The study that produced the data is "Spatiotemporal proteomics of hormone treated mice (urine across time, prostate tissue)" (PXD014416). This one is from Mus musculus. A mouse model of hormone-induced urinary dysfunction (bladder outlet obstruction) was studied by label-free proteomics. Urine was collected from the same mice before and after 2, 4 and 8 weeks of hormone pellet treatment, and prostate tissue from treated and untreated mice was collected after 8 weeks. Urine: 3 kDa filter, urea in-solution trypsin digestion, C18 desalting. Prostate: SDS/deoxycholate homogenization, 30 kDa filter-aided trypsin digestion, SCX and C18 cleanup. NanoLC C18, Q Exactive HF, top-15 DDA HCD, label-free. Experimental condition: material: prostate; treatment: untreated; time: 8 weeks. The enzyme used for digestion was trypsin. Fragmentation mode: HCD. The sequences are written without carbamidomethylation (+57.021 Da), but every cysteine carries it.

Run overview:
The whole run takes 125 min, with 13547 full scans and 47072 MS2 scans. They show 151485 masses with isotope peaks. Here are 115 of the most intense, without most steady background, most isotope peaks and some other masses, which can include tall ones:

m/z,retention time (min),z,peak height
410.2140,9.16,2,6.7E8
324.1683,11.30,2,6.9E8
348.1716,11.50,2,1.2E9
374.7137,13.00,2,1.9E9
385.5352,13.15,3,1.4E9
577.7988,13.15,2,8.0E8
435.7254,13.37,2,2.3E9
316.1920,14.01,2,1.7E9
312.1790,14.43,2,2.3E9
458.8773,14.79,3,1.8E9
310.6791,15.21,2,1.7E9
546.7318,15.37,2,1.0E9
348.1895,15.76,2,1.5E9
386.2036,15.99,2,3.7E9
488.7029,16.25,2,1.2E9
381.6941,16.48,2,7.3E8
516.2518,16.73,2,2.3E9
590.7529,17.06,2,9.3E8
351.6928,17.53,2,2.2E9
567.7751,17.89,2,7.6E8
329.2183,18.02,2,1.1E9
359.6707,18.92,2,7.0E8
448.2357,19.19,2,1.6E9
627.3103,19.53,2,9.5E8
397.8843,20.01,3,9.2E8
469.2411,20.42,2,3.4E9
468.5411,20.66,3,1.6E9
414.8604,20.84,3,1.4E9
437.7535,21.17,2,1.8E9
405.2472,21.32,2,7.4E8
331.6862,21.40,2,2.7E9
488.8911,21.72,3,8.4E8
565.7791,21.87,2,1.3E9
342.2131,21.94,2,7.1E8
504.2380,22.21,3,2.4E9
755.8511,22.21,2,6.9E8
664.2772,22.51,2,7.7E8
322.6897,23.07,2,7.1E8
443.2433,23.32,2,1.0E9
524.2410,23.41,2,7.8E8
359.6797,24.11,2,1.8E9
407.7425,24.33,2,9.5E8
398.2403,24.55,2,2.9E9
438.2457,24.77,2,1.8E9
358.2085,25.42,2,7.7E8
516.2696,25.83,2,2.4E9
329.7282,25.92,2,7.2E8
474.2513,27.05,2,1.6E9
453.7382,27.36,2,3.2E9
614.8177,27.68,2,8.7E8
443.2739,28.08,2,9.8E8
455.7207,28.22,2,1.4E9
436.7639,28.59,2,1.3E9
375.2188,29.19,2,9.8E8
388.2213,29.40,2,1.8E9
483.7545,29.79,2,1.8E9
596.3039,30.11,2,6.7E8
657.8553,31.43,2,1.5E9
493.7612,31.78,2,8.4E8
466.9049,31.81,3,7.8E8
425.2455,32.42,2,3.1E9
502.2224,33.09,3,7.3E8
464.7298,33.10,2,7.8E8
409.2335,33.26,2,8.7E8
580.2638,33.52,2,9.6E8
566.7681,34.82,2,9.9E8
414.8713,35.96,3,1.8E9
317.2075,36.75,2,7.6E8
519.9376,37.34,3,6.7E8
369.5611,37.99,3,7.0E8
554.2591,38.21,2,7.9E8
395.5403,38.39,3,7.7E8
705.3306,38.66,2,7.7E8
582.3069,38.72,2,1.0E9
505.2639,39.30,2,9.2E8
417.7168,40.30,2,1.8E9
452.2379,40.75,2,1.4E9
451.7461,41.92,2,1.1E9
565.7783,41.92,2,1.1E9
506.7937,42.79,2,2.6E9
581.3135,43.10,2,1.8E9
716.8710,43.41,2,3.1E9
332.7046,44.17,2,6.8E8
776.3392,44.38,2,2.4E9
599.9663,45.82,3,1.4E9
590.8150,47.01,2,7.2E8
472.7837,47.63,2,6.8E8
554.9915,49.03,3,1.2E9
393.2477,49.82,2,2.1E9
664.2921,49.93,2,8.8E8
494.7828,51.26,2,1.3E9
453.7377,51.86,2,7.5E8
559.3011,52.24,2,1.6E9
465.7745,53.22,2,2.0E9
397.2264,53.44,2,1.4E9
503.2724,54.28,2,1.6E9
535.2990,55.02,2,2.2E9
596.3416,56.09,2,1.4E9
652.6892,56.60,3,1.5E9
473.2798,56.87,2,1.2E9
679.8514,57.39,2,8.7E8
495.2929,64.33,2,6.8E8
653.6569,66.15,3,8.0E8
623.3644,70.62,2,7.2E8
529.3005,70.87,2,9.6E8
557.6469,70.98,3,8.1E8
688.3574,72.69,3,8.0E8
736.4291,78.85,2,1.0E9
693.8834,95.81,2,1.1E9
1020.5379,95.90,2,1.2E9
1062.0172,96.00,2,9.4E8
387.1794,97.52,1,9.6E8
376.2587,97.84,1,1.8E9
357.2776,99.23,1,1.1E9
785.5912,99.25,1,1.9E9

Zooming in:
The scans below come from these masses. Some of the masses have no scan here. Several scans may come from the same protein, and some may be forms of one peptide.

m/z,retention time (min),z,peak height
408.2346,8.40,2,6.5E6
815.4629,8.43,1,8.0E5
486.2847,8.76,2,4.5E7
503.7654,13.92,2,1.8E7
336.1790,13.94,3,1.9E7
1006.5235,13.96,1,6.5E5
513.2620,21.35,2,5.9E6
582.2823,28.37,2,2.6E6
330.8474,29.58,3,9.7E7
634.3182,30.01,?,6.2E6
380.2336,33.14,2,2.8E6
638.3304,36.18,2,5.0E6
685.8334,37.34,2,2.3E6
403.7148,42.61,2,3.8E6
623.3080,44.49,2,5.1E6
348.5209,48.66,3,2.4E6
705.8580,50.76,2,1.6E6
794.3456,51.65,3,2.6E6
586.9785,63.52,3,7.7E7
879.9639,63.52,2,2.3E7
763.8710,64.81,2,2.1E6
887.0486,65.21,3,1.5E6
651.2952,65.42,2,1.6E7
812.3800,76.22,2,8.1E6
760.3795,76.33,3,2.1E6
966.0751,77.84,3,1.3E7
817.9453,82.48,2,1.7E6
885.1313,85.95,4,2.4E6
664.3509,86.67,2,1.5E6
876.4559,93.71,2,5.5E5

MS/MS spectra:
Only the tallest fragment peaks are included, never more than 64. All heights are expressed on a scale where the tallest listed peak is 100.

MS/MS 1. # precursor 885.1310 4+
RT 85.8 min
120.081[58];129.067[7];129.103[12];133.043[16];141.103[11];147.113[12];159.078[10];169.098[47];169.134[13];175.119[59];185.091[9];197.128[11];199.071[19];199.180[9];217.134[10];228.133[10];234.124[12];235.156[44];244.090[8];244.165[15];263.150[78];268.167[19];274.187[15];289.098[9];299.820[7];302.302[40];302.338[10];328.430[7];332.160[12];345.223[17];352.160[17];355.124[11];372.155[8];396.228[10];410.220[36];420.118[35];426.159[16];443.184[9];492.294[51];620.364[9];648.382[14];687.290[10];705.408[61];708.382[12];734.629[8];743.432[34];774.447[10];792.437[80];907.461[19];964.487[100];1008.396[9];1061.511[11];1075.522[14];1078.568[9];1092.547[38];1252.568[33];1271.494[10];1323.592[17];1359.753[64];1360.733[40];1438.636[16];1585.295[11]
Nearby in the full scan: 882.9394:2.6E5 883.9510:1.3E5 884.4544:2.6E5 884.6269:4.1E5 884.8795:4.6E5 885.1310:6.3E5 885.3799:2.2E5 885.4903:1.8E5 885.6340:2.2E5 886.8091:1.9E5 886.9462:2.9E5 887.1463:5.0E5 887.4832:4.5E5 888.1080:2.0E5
Rank 1: DTSPFSQNMFCSGDPAVQQDACQGDSGGVFAVR at M+2
Confidence: high, 85%
Protein: Complement C1r-B subcomponent (C1rb, Q8CFG9) (or a close relative)
Peak labels: 175.12 -> y1+, 274.19 -> y2+, 345.22 -> y3+, 492.29 -> y4+, 648.38 -> y6+, 705.41 -> y7+, 792.44 -> y8+, 907.46 -> y9+, 964.49 -> y10+, 1092.55 -> y11+, 1252.57 -> y12+, 1323.59 -> y13+, 1438.64 -> y14+, 1008.40 -> b9+, 1075.52 -> y11-NH3+, 199.07 -> b2-H2O+, 141.10 -> internal PA-CO, 169.10 -> internal PA, 185.09 -> internal SP, 228.13 -> internal VQ, 244.09 -> internal QD, 268.17 -> internal PAV, 289.10 -> internal CQ, 332.16 -> internal SPF, 420.12 -> internal CSGD, 120.08 -> imm. F, 133.04 -> imm. C(cam)

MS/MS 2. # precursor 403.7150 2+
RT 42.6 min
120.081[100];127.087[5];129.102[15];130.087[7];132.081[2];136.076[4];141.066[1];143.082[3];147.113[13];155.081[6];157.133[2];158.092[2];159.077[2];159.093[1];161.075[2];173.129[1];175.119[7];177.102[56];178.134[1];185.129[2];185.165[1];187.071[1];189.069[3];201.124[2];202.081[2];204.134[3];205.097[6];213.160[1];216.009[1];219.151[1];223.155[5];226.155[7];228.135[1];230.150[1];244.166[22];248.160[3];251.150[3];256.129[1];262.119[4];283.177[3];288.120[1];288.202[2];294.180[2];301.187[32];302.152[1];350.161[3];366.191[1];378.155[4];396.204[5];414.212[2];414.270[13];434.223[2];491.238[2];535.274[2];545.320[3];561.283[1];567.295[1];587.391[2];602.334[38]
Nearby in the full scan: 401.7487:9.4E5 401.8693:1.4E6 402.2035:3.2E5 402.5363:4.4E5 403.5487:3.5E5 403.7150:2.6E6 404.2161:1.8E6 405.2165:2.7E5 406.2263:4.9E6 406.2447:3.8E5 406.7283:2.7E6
Rank 1: GFGMIGPK
Confidence: very high, 99%
Protein: Transmembrane protein 214 (Tmem214, Q8BM55)
Peak labels: 147.11 -> y1+, 244.17 -> y2+, 301.19 -> y3+, 414.27 -> y4+, 602.33 -> y6+, 205.10 -> b2+, 262.12 -> b3+, 129.10 -> y1-H2O+, 130.09 -> y1-NH3+, 226.16 -> y2-H2O+, 283.18 -> y3-H2O+, 177.10 -> a2+, 127.09 -> internal GP-CO, 155.08 -> internal GP, 161.08 -> internal GM-CO, 189.07 -> internal GM, 302.15 -> internal GMI, 120.08 -> imm. F

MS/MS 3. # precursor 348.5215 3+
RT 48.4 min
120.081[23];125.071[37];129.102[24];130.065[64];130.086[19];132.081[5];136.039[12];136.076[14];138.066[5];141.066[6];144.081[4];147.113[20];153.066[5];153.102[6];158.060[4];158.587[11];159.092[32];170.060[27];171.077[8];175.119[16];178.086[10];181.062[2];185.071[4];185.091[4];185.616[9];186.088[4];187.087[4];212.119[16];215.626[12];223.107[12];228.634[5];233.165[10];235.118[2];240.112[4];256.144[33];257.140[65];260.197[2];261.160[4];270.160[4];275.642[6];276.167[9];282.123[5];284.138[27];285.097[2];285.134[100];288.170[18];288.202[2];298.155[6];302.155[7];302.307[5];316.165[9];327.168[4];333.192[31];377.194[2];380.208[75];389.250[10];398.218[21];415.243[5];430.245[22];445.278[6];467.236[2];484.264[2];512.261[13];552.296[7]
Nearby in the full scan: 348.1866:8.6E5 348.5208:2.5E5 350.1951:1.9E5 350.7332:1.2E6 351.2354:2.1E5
Rank 1: HFLNTPWK at M+1
Confidence: high, 85%
Protein: Beta-microseminoprotein (Msmb, O08540)
Peak labels: 147.11 -> y1+, 333.19 -> y2+, 430.25 -> y3+, 215.63 -> y3++, 285.13 -> b2+, 398.22 -> b3+, 512.26 -> b4+, 129.10 -> y1-H2O+, 130.09 -> y1-NH3+, 316.17 -> y2-NH3+, 158.59 -> y2-NH3++, 380.21 -> b3-H2O+, 298.16 -> b5-H2O++, 257.14 -> a2+, 484.26 -> a4+, 233.17 -> internal FL-CO, 256.14 -> internal PW-CO, 261.16 -> internal FL, 284.14 -> internal PW, 120.08 -> imm. F, 159.09 -> imm. W

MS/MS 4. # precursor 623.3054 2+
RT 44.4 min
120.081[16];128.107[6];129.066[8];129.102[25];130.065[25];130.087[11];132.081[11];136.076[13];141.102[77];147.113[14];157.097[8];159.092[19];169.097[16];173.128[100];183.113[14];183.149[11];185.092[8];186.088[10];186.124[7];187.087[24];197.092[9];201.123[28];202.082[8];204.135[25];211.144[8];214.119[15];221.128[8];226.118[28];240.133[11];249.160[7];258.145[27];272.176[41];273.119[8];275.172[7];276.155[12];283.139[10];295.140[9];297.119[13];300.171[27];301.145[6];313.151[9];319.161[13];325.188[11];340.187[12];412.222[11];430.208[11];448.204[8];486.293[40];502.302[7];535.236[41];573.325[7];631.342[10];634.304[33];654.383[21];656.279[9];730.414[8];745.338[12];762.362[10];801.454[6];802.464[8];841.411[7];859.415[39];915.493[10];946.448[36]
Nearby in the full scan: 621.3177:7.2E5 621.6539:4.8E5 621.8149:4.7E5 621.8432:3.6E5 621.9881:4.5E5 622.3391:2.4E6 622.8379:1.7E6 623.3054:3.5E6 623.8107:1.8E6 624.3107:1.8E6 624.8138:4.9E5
Rank 1: LWSPQVSEDGK
Confidence: high, 90%
Protein: PDZ and LIM domain protein 3 (Pdlim3, O70209)
Peak labels: 147.11 -> y1+, 204.14 -> y2+, 319.16 -> y3+, 448.20 -> y4+, 535.24 -> y5+, 634.30 -> y6+, 762.36 -> y7+, 859.42 -> y8+, 430.21 -> y8++, 946.45 -> y9+, 300.17 -> b2+, 129.10 -> y1-H2O+, 130.09 -> y1-NH3+, 186.12 -> y2-H2O+, 745.34 -> y7-NH3+, 841.41 -> y8-H2O+, 272.18 -> a2+, 295.14 -> internal SPQ-H2O, 313.15 -> internal SPQ, 325.19 -> internal PQV, 412.22 -> internal SPQV, 159.09 -> imm. W

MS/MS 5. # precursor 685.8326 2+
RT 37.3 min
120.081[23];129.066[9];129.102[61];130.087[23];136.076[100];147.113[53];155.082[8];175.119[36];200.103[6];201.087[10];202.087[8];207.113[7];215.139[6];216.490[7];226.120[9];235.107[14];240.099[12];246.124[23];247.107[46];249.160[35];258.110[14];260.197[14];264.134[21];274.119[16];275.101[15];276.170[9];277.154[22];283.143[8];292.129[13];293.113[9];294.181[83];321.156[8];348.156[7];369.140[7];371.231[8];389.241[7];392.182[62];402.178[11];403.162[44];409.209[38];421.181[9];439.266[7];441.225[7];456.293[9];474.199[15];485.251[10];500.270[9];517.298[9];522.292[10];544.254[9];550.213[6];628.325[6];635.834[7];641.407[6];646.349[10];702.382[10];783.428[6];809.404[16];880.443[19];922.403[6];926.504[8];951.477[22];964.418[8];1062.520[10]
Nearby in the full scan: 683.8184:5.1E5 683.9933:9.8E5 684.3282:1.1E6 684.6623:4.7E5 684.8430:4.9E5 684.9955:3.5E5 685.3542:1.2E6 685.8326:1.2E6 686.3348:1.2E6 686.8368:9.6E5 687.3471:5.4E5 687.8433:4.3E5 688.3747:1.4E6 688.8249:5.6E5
Rank 1: QYQAAYEQELK
Confidence: very high, 99%
Protein: Annexin A3 (Anxa3, O35639)
Peak labels: 147.11 -> y1+, 260.20 -> y2+, 389.24 -> y3+, 517.30 -> y4+, 809.40 -> y6+, 880.44 -> y7+, 951.48 -> y8+, 292.13 -> b2+, 129.10 -> y1-H2O+, 130.09 -> y1-NH3+, 371.23 -> y3-H2O+, 500.27 -> y4-NH3+, 628.33 -> y5-H2O+, 1062.52 -> y9-NH3+, 274.12 -> b2-H2O+, 275.10 -> b2-NH3+, 402.18 -> b3-H2O+, 403.16 -> b3-NH3+, 474.20 -> b4-NH3+, 544.25 -> b5-H2O+, 964.42 -> b8-H2O+, 264.13 -> a2+, 550.21 -> internal YEQE, 136.08 -> imm. Y

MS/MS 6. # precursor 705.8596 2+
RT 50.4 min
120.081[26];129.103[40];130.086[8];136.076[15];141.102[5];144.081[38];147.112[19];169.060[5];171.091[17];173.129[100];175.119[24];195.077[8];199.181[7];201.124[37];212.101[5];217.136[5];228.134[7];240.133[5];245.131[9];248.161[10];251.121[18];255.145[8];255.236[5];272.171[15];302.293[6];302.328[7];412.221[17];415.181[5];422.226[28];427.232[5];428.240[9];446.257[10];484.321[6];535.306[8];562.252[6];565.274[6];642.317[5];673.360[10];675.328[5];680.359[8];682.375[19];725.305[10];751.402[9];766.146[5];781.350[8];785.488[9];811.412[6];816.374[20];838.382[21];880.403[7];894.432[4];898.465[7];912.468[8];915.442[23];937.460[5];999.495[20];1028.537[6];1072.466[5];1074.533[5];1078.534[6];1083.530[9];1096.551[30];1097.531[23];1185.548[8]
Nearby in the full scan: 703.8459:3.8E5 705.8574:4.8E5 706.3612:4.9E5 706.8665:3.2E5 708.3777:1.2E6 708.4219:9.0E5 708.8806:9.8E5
Rank 1: SLNPSTEFISSTK
Confidence: very high, 99%
Protein: Serpin B5 (Serpinb5, P70124)
Peak labels: 147.11 -> y1+, 248.16 -> y2+, 422.23 -> y4+, 535.31 -> y5+, 682.38 -> y6+, 811.41 -> y7+, 912.47 -> y8+, 999.50 -> y9+, 1096.55 -> y10+, 201.12 -> b2+, 412.22 -> b4+, 129.10 -> y1-H2O+, 130.09 -> y1-NH3+, 1078.53 -> y10-H2O+, 173.13 -> a2+, 212.10 -> internal NP, 228.13 -> internal LN, 415.18 -> internal PSTE, 562.25 -> internal PSTEF, 120.08 -> imm. F

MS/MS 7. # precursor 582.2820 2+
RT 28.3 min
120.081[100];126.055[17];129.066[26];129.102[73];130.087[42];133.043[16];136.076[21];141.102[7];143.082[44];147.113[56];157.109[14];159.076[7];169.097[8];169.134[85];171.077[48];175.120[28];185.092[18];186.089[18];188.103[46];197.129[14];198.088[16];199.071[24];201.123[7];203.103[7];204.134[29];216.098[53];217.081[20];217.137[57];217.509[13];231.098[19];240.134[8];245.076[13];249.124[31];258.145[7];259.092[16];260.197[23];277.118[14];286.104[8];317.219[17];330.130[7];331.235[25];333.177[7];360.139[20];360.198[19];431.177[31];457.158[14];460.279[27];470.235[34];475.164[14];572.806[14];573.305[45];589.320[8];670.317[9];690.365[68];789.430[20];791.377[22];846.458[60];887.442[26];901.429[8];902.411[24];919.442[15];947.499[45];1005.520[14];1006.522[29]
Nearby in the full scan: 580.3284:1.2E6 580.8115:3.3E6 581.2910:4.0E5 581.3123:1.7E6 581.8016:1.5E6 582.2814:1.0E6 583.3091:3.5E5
Rank 1: IMQTDEEIGK
Confidence: very high, 99%
Protein: Dr1-associated corepressor (Drap1, Q9D6N5)
Peak labels: 147.11 -> y1+, 204.13 -> y2+, 317.22 -> y3+, 791.38 -> y7+, 919.44 -> y8+, 129.10 -> y1-H2O+, 130.09 -> y1-NH3+, 901.43 -> y8-H2O+, 902.41 -> y8-NH3+, 217.14 -> a2+
Probable co-eluting peptide: NTTGVTEEALK, charge 2, m/z 581.80; its peaks: 216.10 -> b2+, 260.20 -> y2+, 331.24 -> y3+, 460.28 -> y4+, 589.32 -> y5+, 690.37 -> y6+, 789.43 -> y7+, 846.46 -> y8+, 947.50 -> y9+

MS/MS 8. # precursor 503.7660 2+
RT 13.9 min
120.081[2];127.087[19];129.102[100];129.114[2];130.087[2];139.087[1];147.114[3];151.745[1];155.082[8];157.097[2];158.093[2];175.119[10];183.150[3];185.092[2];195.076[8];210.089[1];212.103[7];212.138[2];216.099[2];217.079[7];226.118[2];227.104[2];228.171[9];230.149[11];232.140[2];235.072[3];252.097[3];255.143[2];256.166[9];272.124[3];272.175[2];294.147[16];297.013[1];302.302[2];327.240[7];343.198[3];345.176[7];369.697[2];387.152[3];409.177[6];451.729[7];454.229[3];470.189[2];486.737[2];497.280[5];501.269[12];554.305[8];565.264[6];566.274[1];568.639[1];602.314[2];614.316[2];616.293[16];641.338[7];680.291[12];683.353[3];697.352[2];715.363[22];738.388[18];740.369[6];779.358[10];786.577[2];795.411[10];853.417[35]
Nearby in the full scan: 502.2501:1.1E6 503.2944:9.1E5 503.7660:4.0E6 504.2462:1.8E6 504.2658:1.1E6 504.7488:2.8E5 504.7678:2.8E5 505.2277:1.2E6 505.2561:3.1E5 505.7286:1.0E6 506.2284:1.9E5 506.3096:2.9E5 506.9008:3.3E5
Rank 1: KVVEM(+15.99)EQK
Confidence: high, 90%
Protein: Nebulin (Neb, A0A571BF58)
Peak labels: 147.11 -> y1+, 680.29 -> y5+, 779.36 -> y6+, 228.17 -> b2+, 327.24 -> b3+, 129.10 -> y1-H2O+, 130.09 -> y1-NH3+, 616.29 -> y5-CH4SO+, 715.36 -> y6-CH4SO+
Probable co-eluting peptide: NPGPSGPQPR, charge 2, m/z 503.76; its peaks: 175.12 -> y1+, 212.10 -> b2+, 272.18 -> y2+, 554.31 -> y5+, 641.34 -> y6+, 738.39 -> y7+, 795.41 -> y8+

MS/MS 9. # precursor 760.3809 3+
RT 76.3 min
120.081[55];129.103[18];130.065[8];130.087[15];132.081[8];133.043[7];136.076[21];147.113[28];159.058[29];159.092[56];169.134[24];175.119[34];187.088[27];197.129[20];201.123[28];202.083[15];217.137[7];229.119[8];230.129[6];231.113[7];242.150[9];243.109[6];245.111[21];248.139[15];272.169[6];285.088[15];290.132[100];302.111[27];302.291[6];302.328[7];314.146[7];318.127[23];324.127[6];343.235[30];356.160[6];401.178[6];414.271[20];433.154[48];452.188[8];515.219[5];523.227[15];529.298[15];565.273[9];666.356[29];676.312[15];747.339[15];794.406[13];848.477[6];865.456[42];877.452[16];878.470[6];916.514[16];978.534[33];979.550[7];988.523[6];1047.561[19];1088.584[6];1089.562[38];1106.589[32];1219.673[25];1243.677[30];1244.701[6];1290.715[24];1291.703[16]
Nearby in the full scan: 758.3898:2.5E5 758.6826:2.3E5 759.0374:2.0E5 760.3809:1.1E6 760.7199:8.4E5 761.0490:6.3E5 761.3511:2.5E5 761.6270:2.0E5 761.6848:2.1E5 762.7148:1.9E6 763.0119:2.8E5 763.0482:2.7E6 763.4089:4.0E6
Rank 1: MWDLNSNQAIQIAQHDAPVK
Confidence: very high, 99%
Protein: mRNA export factor (Rae1, Q8C570)
Peak labels: 147.11 -> y1+, 343.24 -> y3+, 414.27 -> y4+, 529.30 -> y5+, 666.36 -> y6+, 794.41 -> y7+, 865.46 -> y8+, 978.53 -> y9+, 1106.59 -> y10+, 1219.67 -> y11+, 1290.72 -> y12+, 318.13 -> b2+, 433.15 -> b3+, 129.10 -> y1-H2O+, 130.09 -> y1-NH3+, 1088.58 -> y10-H2O+, 1089.56 -> y10-NH3+, 290.13 -> a2+, 169.13 -> internal PV-CO, 197.13 -> internal PV, 201.12 -> internal DL-CO, 202.08 -> internal NS, 229.12 -> internal DL, 242.15 -> internal IQ, 243.11 -> internal NQ, 302.11 -> internal WD, 314.15 -> internal NQA, 324.13 -> internal HDA, 401.18 -> internal SNQA, 452.19 -> internal AQHD, 159.09 -> imm. W

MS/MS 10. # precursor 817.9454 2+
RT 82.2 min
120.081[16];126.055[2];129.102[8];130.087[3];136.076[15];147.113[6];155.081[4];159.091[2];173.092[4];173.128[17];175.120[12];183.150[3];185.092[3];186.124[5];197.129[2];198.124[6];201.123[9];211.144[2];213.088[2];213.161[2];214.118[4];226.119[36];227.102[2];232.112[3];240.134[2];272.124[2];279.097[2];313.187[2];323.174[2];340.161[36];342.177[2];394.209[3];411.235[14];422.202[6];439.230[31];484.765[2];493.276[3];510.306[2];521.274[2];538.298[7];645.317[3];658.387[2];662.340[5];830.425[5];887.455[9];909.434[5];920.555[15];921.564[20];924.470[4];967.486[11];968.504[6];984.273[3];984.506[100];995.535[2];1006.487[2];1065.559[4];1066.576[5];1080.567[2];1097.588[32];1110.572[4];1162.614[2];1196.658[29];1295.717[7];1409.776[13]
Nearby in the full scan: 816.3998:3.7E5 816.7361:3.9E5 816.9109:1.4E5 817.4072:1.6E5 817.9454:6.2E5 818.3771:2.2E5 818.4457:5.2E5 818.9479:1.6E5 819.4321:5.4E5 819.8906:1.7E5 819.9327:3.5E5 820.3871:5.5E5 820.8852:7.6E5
Rank 1: PQNVVLPGPAPWGFR
Confidence: very high, 99%
Protein: PDZ and LIM domain protein 3 (Pdlim3, O70209)
Peak labels: 175.12 -> y1+, 662.34 -> y5+, 830.43 -> y7+, 887.46 -> y8+, 984.51 -> y9+, 1097.59 -> y10+, 1196.66 -> y11+, 1295.72 -> y12+, 1409.78 -> y13+, 226.12 -> b2+, 340.16 -> b3+, 439.23 -> b4+, 538.30 -> b5+, 645.32 -> y5-NH3+, 967.49 -> y9-NH3+, 1080.57 -> y10-NH3+, 422.20 -> b4-NH3+, 521.27 -> b5-NH3+, 198.12 -> a2+, 411.24 -> a4+, 510.31 -> a5+, 155.08 -> internal PG, 183.15 -> internal LP-CO, 186.12 -> internal NV-CO, 211.14 -> internal LP, 213.16 -> internal VL, 214.12 -> internal NV, 313.19 -> internal NVV, 323.17 -> internal PGPA, 342.18 -> internal QNV, 120.08 -> imm. F, 159.09 -> imm. W

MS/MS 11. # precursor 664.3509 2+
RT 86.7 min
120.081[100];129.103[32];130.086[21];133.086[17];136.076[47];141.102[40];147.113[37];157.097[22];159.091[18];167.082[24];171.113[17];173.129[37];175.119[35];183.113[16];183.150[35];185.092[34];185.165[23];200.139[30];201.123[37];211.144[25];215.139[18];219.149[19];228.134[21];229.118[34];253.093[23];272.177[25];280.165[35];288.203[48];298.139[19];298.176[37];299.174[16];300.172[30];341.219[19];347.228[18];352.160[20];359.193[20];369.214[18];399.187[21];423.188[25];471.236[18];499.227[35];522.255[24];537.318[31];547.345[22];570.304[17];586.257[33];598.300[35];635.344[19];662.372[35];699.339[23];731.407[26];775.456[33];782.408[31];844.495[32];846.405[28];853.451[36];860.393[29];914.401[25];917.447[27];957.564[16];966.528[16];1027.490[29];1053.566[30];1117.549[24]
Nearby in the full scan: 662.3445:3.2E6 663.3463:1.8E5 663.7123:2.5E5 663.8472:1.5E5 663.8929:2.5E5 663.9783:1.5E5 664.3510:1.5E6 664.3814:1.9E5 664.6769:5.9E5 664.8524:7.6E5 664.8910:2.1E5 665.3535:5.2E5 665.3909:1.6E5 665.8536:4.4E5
Rank 1: LPSLAFLYM(+15.99)EK
Confidence: very high, 99%
Protein: Prolargin (Prelp, Q9JK53)
Peak labels: 147.11 -> y1+, 423.19 -> y3+, 586.26 -> y4+, 699.34 -> y5+, 846.41 -> y6+, 917.45 -> y7+, 1117.55 -> y9+, 211.14 -> b2+, 298.18 -> b3+, 129.10 -> y1-H2O+, 130.09 -> y1-NH3+, 359.19 -> y3-CH4SO+, 522.26 -> y4-CH4SO+, 635.34 -> y5-CH4SO+, 782.41 -> y6-CH4SO+, 853.45 -> y7-CH4SO+, 966.53 -> y8-CH4SO+, 1053.57 -> y9-CH4SO+, 280.17 -> b3-H2O+, 183.15 -> a2+, 369.21 -> internal PSLA, 120.08 -> imm. F, 136.08 -> imm. Y
Probable co-eluting peptide: FVDHVFDEQVIDSLTVK, charge 3, m/z 664.34; its peaks: 347.23 -> y3+, 499.23 -> b4+, 547.35 -> y5+, 598.30 -> b5+, 662.37 -> y6+, 775.46 -> y7+, 860.39 -> b7+

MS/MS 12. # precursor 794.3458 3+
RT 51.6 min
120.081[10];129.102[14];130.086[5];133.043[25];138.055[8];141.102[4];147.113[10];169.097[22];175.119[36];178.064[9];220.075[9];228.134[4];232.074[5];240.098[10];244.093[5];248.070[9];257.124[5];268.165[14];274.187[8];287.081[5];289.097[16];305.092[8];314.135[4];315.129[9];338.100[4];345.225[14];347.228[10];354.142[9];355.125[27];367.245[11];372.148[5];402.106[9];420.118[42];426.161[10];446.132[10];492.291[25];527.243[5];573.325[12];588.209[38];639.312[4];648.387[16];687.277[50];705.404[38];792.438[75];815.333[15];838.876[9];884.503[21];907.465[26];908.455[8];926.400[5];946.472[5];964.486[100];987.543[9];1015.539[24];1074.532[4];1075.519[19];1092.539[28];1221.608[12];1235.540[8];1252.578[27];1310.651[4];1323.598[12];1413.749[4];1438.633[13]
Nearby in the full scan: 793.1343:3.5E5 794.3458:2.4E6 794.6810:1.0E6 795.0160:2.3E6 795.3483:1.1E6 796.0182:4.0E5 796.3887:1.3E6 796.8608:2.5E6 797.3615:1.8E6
Rank 1: CSGDPAVQQDACQGDSGGVFAVR
Confidence: very high, 99%
Protein: Complement C1r-B subcomponent (C1rb, Q8CFG9) (or a close relative)
Peak labels: 175.12 -> y1+, 274.19 -> y2+, 345.23 -> y3+, 492.29 -> y4+, 648.39 -> y6+, 705.40 -> y7+, 792.44 -> y8+, 907.47 -> y9+, 964.49 -> y10+, 1092.54 -> y11+, 1252.58 -> y12+, 1323.60 -> y13+, 1438.63 -> y14+, 248.07 -> b2+, 305.09 -> b3+, 420.12 -> b4+, 588.21 -> b6+, 687.28 -> b7+, 815.33 -> b8+, 946.47 -> y10-H2O+, 1074.53 -> y11-H2O+, 1075.52 -> y11-NH3+, 1235.54 -> y12-NH3+, 838.88 -> y16-H2O++, 287.08 -> b3-H2O+, 402.11 -> b4-H2O+, 133.04 -> a1+, 220.08 -> a2+, 141.10 -> internal PA-CO, 169.10 -> internal PA, 228.13 -> internal VQ, 232.07 -> internal AC, 244.09 -> internal QD, 257.12 -> internal QQ, 268.17 -> internal PAV, 289.10 -> internal CQ, 315.13 -> internal QDA, 639.31 -> internal PAVQQD, 120.08 -> imm. F

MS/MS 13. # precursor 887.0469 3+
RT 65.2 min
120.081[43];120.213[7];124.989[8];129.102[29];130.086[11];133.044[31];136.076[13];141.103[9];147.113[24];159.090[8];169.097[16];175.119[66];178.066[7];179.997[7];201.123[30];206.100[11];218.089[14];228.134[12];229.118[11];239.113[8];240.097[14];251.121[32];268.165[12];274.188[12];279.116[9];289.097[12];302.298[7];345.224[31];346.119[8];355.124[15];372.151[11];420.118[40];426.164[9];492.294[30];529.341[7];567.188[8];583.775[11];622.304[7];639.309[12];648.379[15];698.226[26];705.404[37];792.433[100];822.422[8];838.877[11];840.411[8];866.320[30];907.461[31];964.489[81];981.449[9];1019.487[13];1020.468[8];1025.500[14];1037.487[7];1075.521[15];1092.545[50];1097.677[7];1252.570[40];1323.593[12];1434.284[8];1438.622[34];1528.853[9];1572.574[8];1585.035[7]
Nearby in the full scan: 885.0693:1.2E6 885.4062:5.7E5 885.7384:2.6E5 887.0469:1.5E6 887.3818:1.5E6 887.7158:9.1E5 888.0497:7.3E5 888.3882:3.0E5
Relative to scan 12, this peptide measures about 278.10 Da heavier. The peaks in common include scan 12's y7+, y8+, y9+, y10+, y11+, y12+, y13+ and y14+. Moved by the same mass: that scan's b4+ to 698.23 (b6+ here), b6+ to 866.32 (b8+ here).
Rank 1: MFCSGDPAVQQDACQGDSGGVFAVR
Confidence: very high, 99%
Protein: Complement C1r-B subcomponent (C1rb, Q8CFG9) (or a close relative)
Peak labels: 175.12 -> y1+, 274.19 -> y2+, 345.22 -> y3+, 492.29 -> y4+, 648.38 -> y6+, 705.40 -> y7+, 792.43 -> y8+, 907.46 -> y9+, 964.49 -> y10+, 1092.55 -> y11+, 1252.57 -> y12+, 1323.59 -> y13+, 1438.62 -> y14+, 981.45 -> y19++, 279.12 -> b2+, 698.23 -> b6+, 866.32 -> b8+, 1075.52 -> y11-NH3+, 838.88 -> y16-H2O++, 251.12 -> a2+, 141.10 -> internal PA-CO, 169.10 -> internal PA, 228.13 -> internal VQ, 268.17 -> internal PAV, 289.10 -> internal CQ, 346.12 -> internal CQG, 372.15 -> internal QQD, 420.12 -> internal CSGD, 639.31 -> internal PAVQQD, 120.08 -> imm. F, 133.04 -> imm. C(cam)

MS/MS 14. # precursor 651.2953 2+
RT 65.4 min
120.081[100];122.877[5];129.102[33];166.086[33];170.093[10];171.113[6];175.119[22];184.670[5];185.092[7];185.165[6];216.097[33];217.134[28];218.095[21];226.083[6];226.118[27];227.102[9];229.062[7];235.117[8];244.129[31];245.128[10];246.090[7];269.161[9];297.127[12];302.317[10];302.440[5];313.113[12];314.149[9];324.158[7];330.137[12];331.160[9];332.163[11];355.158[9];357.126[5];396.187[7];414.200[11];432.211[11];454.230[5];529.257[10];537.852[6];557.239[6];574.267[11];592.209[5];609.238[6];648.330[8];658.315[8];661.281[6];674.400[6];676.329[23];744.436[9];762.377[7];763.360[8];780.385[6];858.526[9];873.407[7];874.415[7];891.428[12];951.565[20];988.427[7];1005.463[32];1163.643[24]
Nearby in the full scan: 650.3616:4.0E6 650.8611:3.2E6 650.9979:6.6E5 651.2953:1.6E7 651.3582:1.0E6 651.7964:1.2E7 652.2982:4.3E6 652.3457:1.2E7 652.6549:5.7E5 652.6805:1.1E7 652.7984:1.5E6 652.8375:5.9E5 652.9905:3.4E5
Rank 1: KDTSPFSQNMF
Confidence: very high, 99%
Protein: Complement C1r-B subcomponent (C1rb, Q8CFG9) (or a close relative)
Peak labels: 166.09 -> y1+, 297.13 -> y2+, 244.13 -> b2+, 432.21 -> b4+, 529.26 -> b5+, 676.33 -> b6+, 763.36 -> b7+, 891.43 -> b8+, 1005.46 -> b9+, 609.24 -> y5-NH3+, 226.12 -> b2-H2O+, 227.10 -> b2-NH3+, 414.20 -> b4-H2O+, 658.32 -> b6-H2O+, 873.41 -> b8-H2O+, 988.43 -> b9-NH3+, 648.33 -> a6+, 185.09 -> internal SP, 216.10 -> internal SQ, 217.13 -> internal PF-CO, 218.10 -> internal NM-CO, 245.13 -> internal PF, 246.09 -> internal NM, 120.08 -> imm. F, 874.42 -> b8-H2O+ iso1

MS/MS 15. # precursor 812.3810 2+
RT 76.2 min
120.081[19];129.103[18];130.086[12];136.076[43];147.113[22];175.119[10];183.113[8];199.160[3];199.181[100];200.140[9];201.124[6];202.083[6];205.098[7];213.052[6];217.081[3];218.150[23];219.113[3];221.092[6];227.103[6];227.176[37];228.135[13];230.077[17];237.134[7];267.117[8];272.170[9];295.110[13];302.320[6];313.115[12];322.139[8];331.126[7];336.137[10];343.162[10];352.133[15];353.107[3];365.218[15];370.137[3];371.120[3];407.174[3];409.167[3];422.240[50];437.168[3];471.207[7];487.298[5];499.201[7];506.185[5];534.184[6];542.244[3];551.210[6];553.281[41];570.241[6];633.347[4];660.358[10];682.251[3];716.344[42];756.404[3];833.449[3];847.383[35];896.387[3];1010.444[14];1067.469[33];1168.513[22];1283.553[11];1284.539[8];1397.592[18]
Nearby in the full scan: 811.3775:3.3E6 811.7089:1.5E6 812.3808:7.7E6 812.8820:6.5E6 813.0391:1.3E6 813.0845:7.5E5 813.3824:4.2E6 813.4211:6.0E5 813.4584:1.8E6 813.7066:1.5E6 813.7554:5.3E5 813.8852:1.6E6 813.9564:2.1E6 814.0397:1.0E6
Rank 1: no confident match

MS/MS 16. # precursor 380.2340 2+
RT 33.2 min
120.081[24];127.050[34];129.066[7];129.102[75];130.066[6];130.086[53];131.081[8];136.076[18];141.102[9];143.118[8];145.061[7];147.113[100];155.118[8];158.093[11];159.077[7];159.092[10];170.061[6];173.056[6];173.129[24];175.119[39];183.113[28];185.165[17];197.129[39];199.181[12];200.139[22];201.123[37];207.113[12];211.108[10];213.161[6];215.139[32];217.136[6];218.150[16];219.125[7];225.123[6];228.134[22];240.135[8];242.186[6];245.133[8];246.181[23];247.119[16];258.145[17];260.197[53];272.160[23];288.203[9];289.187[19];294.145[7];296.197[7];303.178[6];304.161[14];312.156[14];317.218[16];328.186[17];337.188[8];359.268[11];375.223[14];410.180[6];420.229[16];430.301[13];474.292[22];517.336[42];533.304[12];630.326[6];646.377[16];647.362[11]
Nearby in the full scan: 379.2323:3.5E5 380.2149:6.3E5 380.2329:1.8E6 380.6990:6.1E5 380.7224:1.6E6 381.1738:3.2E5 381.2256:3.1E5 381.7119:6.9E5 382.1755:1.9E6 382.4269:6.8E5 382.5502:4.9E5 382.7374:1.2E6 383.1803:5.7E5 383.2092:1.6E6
Rank 1: LESLGLK
Confidence: moderate, 80%
Alternatives: IESIGLK (very low, 10%)
Protein: Serpin B5 (Serpinb5, P70124) (or a close relative)
Peak labels (top candidate): 147.11 -> y1+, 260.20 -> y2+, 317.22 -> y3+, 430.30 -> y4+, 517.34 -> y5+, 646.38 -> y6+, 129.10 -> y1-H2O+, 130.09 -> y1-NH3+, 242.19 -> y2-H2O+, 225.12 -> b2-H2O+, 312.16 -> b3-H2O+, 215.14 -> a2+, 240.14 -> internal SLG-H2O, 258.15 -> internal SLG

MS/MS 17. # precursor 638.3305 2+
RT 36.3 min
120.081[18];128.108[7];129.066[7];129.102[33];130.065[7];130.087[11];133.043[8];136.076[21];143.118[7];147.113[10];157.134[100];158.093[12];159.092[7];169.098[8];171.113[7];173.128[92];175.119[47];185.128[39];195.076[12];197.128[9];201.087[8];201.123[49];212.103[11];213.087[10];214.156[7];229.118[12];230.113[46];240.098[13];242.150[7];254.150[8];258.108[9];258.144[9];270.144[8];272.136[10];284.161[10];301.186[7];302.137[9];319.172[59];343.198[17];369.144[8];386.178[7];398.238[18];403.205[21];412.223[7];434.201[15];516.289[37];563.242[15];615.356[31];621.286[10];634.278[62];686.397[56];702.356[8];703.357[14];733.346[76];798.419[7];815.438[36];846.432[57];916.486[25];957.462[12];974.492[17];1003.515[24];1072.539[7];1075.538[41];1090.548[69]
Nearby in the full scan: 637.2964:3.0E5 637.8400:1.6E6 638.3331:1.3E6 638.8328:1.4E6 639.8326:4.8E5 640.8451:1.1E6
Rank 1: TVTQLVAEDGSR
Confidence: very high, 99%
Protein: TraB domain-containing protein (Trabd, Q99JY4)
Peak labels: 175.12 -> y1+, 319.17 -> y3+, 434.20 -> y4+, 563.24 -> y5+, 634.28 -> y6+, 733.35 -> y7+, 846.43 -> y8+, 974.49 -> y9+, 1075.54 -> y10+, 201.12 -> b2+, 158.09 -> y1-NH3+, 957.46 -> y9-NH3+, 284.16 -> b3-H2O+, 412.22 -> b4-H2O+, 173.13 -> a2+, 343.20 -> internal TQL

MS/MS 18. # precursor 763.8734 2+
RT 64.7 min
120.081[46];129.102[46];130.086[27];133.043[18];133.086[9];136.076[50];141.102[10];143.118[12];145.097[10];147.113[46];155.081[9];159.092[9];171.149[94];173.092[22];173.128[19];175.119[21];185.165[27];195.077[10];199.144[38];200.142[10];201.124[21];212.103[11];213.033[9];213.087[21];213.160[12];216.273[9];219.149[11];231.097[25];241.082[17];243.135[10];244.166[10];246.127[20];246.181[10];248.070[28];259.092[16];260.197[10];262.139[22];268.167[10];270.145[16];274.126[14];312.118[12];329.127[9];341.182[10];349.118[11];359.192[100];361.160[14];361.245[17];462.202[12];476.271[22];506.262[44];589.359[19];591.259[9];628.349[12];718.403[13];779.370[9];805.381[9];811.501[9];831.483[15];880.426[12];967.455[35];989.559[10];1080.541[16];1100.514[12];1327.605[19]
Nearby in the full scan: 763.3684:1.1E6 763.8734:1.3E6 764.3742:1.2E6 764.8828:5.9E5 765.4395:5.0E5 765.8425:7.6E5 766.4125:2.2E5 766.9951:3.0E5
Rank 1: VVSCLSTCIFPDK at M+1
Confidence: high, 90%
Protein: GDP-L-fucose synthase (Gfus, P23591)
Peak labels: 147.11 -> y1+, 262.14 -> y2+, 359.19 -> y3+, 506.26 -> y4+, 779.37 -> y6+, 880.43 -> y7+, 967.46 -> y8+, 1080.54 -> y9+, 1327.61 -> y11+, 199.14 -> b2+, 129.10 -> y1-H2O+, 130.09 -> y1-NH3+, 341.18 -> y3-H2O+, 268.17 -> b3-H2O+, 171.15 -> a2+, 173.13 -> internal LS-CO, 201.12 -> internal LS, 213.09 -> internal PD, 248.07 -> internal SC, 349.12 -> internal STC, 462.20 -> internal CLST, 120.08 -> imm. F, 133.04 -> imm. C(cam)

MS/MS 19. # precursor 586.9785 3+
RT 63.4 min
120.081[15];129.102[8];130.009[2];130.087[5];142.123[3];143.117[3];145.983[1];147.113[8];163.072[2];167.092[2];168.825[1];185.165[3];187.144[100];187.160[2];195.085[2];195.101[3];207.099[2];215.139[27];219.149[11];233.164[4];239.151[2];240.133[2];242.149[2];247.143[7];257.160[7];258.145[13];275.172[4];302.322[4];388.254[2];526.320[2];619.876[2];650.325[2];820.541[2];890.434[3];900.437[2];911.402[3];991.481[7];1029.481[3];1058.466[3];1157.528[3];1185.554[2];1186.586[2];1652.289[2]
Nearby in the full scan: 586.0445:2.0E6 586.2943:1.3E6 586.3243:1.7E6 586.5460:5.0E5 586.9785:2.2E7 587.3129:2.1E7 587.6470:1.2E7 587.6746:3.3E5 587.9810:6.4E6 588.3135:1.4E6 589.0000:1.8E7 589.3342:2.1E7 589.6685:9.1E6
Rank 1: TLVFLGHTNMEQIQK
Confidence: very high, 99%
Protein: Complement C1r-B subcomponent (C1rb, Q8CFG9)
Peak labels: 147.11 -> y1+, 275.17 -> y2+, 388.25 -> y3+, 890.43 -> y7+, 991.48 -> y8+, 1185.55 -> y10+, 215.14 -> b2+, 129.10 -> y1-H2O+, 130.09 -> y1-NH3+, 257.16 -> y2-H2O+, 258.15 -> y2-NH3+, 187.14 -> a2+, 167.09 -> internal GH-CO, 195.09 -> internal GH, 219.15 -> internal VF-CO, 242.15 -> internal QI, 247.14 -> internal VF, 120.08 -> imm. F

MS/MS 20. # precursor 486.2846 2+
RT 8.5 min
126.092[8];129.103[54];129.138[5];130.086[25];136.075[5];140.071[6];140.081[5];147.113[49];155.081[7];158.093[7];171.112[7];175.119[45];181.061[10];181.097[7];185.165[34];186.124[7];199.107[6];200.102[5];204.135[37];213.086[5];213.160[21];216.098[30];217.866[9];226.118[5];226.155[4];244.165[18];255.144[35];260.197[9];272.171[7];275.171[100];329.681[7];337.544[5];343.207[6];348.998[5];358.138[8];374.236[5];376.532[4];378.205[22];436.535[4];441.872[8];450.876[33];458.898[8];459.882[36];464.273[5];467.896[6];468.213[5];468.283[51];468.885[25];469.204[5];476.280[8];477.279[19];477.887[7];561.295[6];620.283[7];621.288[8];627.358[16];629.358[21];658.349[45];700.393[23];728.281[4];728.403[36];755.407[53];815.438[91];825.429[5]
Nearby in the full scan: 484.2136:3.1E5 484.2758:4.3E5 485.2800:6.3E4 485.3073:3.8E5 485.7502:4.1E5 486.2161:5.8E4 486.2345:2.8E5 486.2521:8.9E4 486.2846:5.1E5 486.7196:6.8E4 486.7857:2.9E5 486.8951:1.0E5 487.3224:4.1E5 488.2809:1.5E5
Rank 1: KGKPGKGDGK
Confidence: moderate, 70%
Protein: Putative ATP-dependent RNA helicase DHX57 (Dhx57, Q6P5D3), if the peptide is right
Peak labels: 147.11 -> y1+, 204.14 -> y2+, 561.30 -> y6+, 658.35 -> y7+, 329.68 -> y7++, 186.12 -> b2+, 129.10 -> y1-H2O+, 130.09 -> y1-NH3+, 477.28 -> precursor-H2O++

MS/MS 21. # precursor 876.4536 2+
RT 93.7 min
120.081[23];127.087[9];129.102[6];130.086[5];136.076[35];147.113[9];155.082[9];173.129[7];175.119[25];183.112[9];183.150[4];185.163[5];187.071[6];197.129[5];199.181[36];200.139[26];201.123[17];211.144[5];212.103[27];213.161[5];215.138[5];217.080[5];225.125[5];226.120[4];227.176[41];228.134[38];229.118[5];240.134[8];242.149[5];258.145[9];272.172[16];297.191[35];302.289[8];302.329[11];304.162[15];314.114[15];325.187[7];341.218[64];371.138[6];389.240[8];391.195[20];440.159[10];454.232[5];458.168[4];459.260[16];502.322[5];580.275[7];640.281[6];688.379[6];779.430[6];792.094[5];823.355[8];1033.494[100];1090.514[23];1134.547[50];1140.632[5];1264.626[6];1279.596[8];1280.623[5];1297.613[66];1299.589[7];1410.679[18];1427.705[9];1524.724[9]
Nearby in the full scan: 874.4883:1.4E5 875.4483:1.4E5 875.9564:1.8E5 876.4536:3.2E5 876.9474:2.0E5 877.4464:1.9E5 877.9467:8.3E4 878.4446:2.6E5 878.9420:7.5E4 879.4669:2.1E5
Rank 1: ILNLYTPLNEFEER at M+1
Confidence: high, 90%
Protein: Unconventional myosin-Vb (Myo5b, P21271)
Peak labels: 175.12 -> y1+, 304.16 -> y2+, 580.28 -> y4+, 823.36 -> y6+, 1033.49 -> y8+, 1134.55 -> y9+, 1297.61 -> y10+, 1410.68 -> y11+, 1524.72 -> y12+, 227.18 -> b2+, 341.22 -> b3+, 1279.60 -> y10-H2O+, 199.18 -> a2+, 183.15 -> internal PL-CO, 200.14 -> internal LN-CO, 211.14 -> internal PL, 228.13 -> internal LN, 325.19 -> internal PLN, 391.20 -> internal NLY, 454.23 -> internal PLNE, 120.08 -> imm. F, 136.08 -> imm. Y

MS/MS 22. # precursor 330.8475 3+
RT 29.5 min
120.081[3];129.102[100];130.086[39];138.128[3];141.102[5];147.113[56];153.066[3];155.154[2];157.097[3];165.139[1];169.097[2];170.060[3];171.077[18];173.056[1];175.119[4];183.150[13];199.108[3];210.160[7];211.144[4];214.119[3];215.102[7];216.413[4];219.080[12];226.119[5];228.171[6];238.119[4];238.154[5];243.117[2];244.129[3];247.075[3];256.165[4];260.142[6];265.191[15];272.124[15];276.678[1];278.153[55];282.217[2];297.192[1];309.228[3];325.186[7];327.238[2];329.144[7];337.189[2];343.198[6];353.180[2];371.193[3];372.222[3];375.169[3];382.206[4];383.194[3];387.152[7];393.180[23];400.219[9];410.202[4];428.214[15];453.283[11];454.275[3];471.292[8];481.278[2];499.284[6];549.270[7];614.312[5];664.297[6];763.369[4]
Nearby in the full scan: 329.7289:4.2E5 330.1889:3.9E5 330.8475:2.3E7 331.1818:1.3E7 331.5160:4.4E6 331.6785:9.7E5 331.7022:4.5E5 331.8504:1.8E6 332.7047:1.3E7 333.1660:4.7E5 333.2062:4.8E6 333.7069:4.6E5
Compared with scan 8, this peptide measures about 16.00 Da lighter. Shared peaks include that scan's b2+, b3+ and y1+. Moved by the same mass: scan 8's y5+ to 664.30, y6+ to 763.37.
Rank 1: KVVEMEQK
Confidence: moderate, 80%
Protein: Nebulin (Neb, A0A571BF58), if the peptide is right
Peak labels: 147.11 -> y1+, 664.30 -> y5+, 763.37 -> y6+, 228.17 -> b2+, 327.24 -> b3+, 129.10 -> y1-H2O+, 130.09 -> y1-NH3+, 210.16 -> b2-H2O+, 211.14 -> b2-NH3+, 309.23 -> b3-H2O+

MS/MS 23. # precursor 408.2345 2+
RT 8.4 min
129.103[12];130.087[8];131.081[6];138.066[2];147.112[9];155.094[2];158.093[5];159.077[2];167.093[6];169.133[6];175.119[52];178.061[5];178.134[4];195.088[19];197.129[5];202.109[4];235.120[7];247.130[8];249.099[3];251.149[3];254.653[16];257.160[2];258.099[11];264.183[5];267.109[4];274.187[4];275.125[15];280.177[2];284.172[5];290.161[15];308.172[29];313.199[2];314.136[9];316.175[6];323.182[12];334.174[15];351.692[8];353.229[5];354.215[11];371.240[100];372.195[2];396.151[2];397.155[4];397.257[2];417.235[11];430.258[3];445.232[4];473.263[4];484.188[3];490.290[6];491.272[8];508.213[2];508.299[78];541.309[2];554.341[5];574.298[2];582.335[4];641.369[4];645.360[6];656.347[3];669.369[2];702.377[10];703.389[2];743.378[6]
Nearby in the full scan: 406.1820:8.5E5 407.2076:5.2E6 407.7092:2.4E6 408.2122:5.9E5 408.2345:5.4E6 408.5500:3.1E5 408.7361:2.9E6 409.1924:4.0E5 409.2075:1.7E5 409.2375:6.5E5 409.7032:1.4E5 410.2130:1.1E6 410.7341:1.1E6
Rank 1: LGHHPVR
Confidence: very high, 99%
Protein: Complement C1r-B subcomponent (C1rb, Q8CFG9) (or a close relative)
Peak labels: 175.12 -> y1+, 274.19 -> y2+, 371.24 -> y3+, 508.30 -> y4+, 254.65 -> y4++, 645.36 -> y5+, 323.18 -> y5++, 702.38 -> y6+, 351.69 -> y6++, 308.17 -> b3+, 445.23 -> b4+, 158.09 -> y1-NH3+, 257.16 -> y2-NH3+, 353.23 -> y3-H2O+, 354.22 -> y3-NH3+, 490.29 -> y4-H2O+, 491.27 -> y4-NH3+, 290.16 -> b3-H2O+, 280.18 -> a3+, 417.24 -> a4+, 167.09 -> internal GH-CO, 169.13 -> internal PV-CO, 195.09 -> internal GH, 197.13 -> internal PV, 235.12 -> internal HP, 247.13 -> internal HH-CO, 275.13 -> internal HH

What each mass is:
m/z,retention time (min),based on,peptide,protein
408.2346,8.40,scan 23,LGHHPVR,C1rb (or a close relative)
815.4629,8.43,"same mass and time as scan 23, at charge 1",LGHHPVR,C1rb (or a close relative)
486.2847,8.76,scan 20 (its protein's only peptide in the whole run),KGKPGKGDGK (uncertain),"Dhx57, if the peptide is right (rests on one peptide)"
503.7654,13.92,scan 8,KVVEM(+15.99)EQK,Neb
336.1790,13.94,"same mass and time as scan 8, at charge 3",KVVEM(+15.99)EQK,Neb
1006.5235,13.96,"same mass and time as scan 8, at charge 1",KVVEM(+15.99)EQK,Neb
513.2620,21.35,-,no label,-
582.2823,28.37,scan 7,IMQTDEEIGK,Drap1
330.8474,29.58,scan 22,KVVEMEQK (uncertain),"Neb, if the peptide is right"
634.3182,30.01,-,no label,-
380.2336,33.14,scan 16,LESLGLK (I or L uncertain),Serpinb5 (or a close relative)
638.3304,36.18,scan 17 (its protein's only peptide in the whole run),TVTQLVAEDGSR,Trabd (rests on one peptide)
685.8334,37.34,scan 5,QYQAAYEQELK,Anxa3
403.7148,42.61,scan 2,GFGMIGPK,Tmem214
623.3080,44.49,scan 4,LWSPQVSEDGK,Pdlim3
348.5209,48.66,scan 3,HFLNTPWK at M+1,Msmb
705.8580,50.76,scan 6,SLNPSTEFISSTK,Serpinb5
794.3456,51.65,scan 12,CSGDPAVQQDACQGDSGGVFAVR,C1rb (or a close relative)
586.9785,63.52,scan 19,TLVFLGHTNMEQIQK,C1rb
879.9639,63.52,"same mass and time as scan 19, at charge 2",TLVFLGHTNMEQIQK,C1rb
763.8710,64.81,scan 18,VVSCLSTCIFPDK at M+1,Gfus
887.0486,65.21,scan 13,MFCSGDPAVQQDACQGDSGGVFAVR,C1rb (or a close relative)
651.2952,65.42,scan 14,KDTSPFSQNMF,C1rb (or a close relative)
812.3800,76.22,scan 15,no label,-
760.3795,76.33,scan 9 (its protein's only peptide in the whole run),MWDLNSNQAIQIAQHDAPVK,Rae1 (rests on one peptide)
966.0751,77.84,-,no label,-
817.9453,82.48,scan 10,PQNVVLPGPAPWGFR,Pdlim3
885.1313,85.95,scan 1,DTSPFSQNMFCSGDPAVQQDACQGDSGGVFAVR at M+2,C1rb (or a close relative)
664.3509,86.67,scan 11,LPSLAFLYM(+15.99)EK,Prelp
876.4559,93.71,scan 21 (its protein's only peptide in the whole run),ILNLYTPLNEFEER at M+1,Myo5b (rests on one peptide)

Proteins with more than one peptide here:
- Scans 1, 12, 13, 14, 19 and 23: 6 peptides of Complement C1r-B subcomponent (C1rb, Q8CFG9). These scans cover residues 518-539 and 629-662 of its 706 residues. 5 of the peptides could also come from a close relative.
- Scans 4 and 10: 2 peptides of PDZ and LIM domain protein 3 (Pdlim3, O70209). These scans cover residues 2-16 and 87-97 of its 316 residues.
- Scans 6 and 16: 2 peptides of Serpin B5 (Serpinb5, P70124). These scans cover residues 97-109 and 288-294 of its 375 residues. 1 of the peptides could also come from a close relative.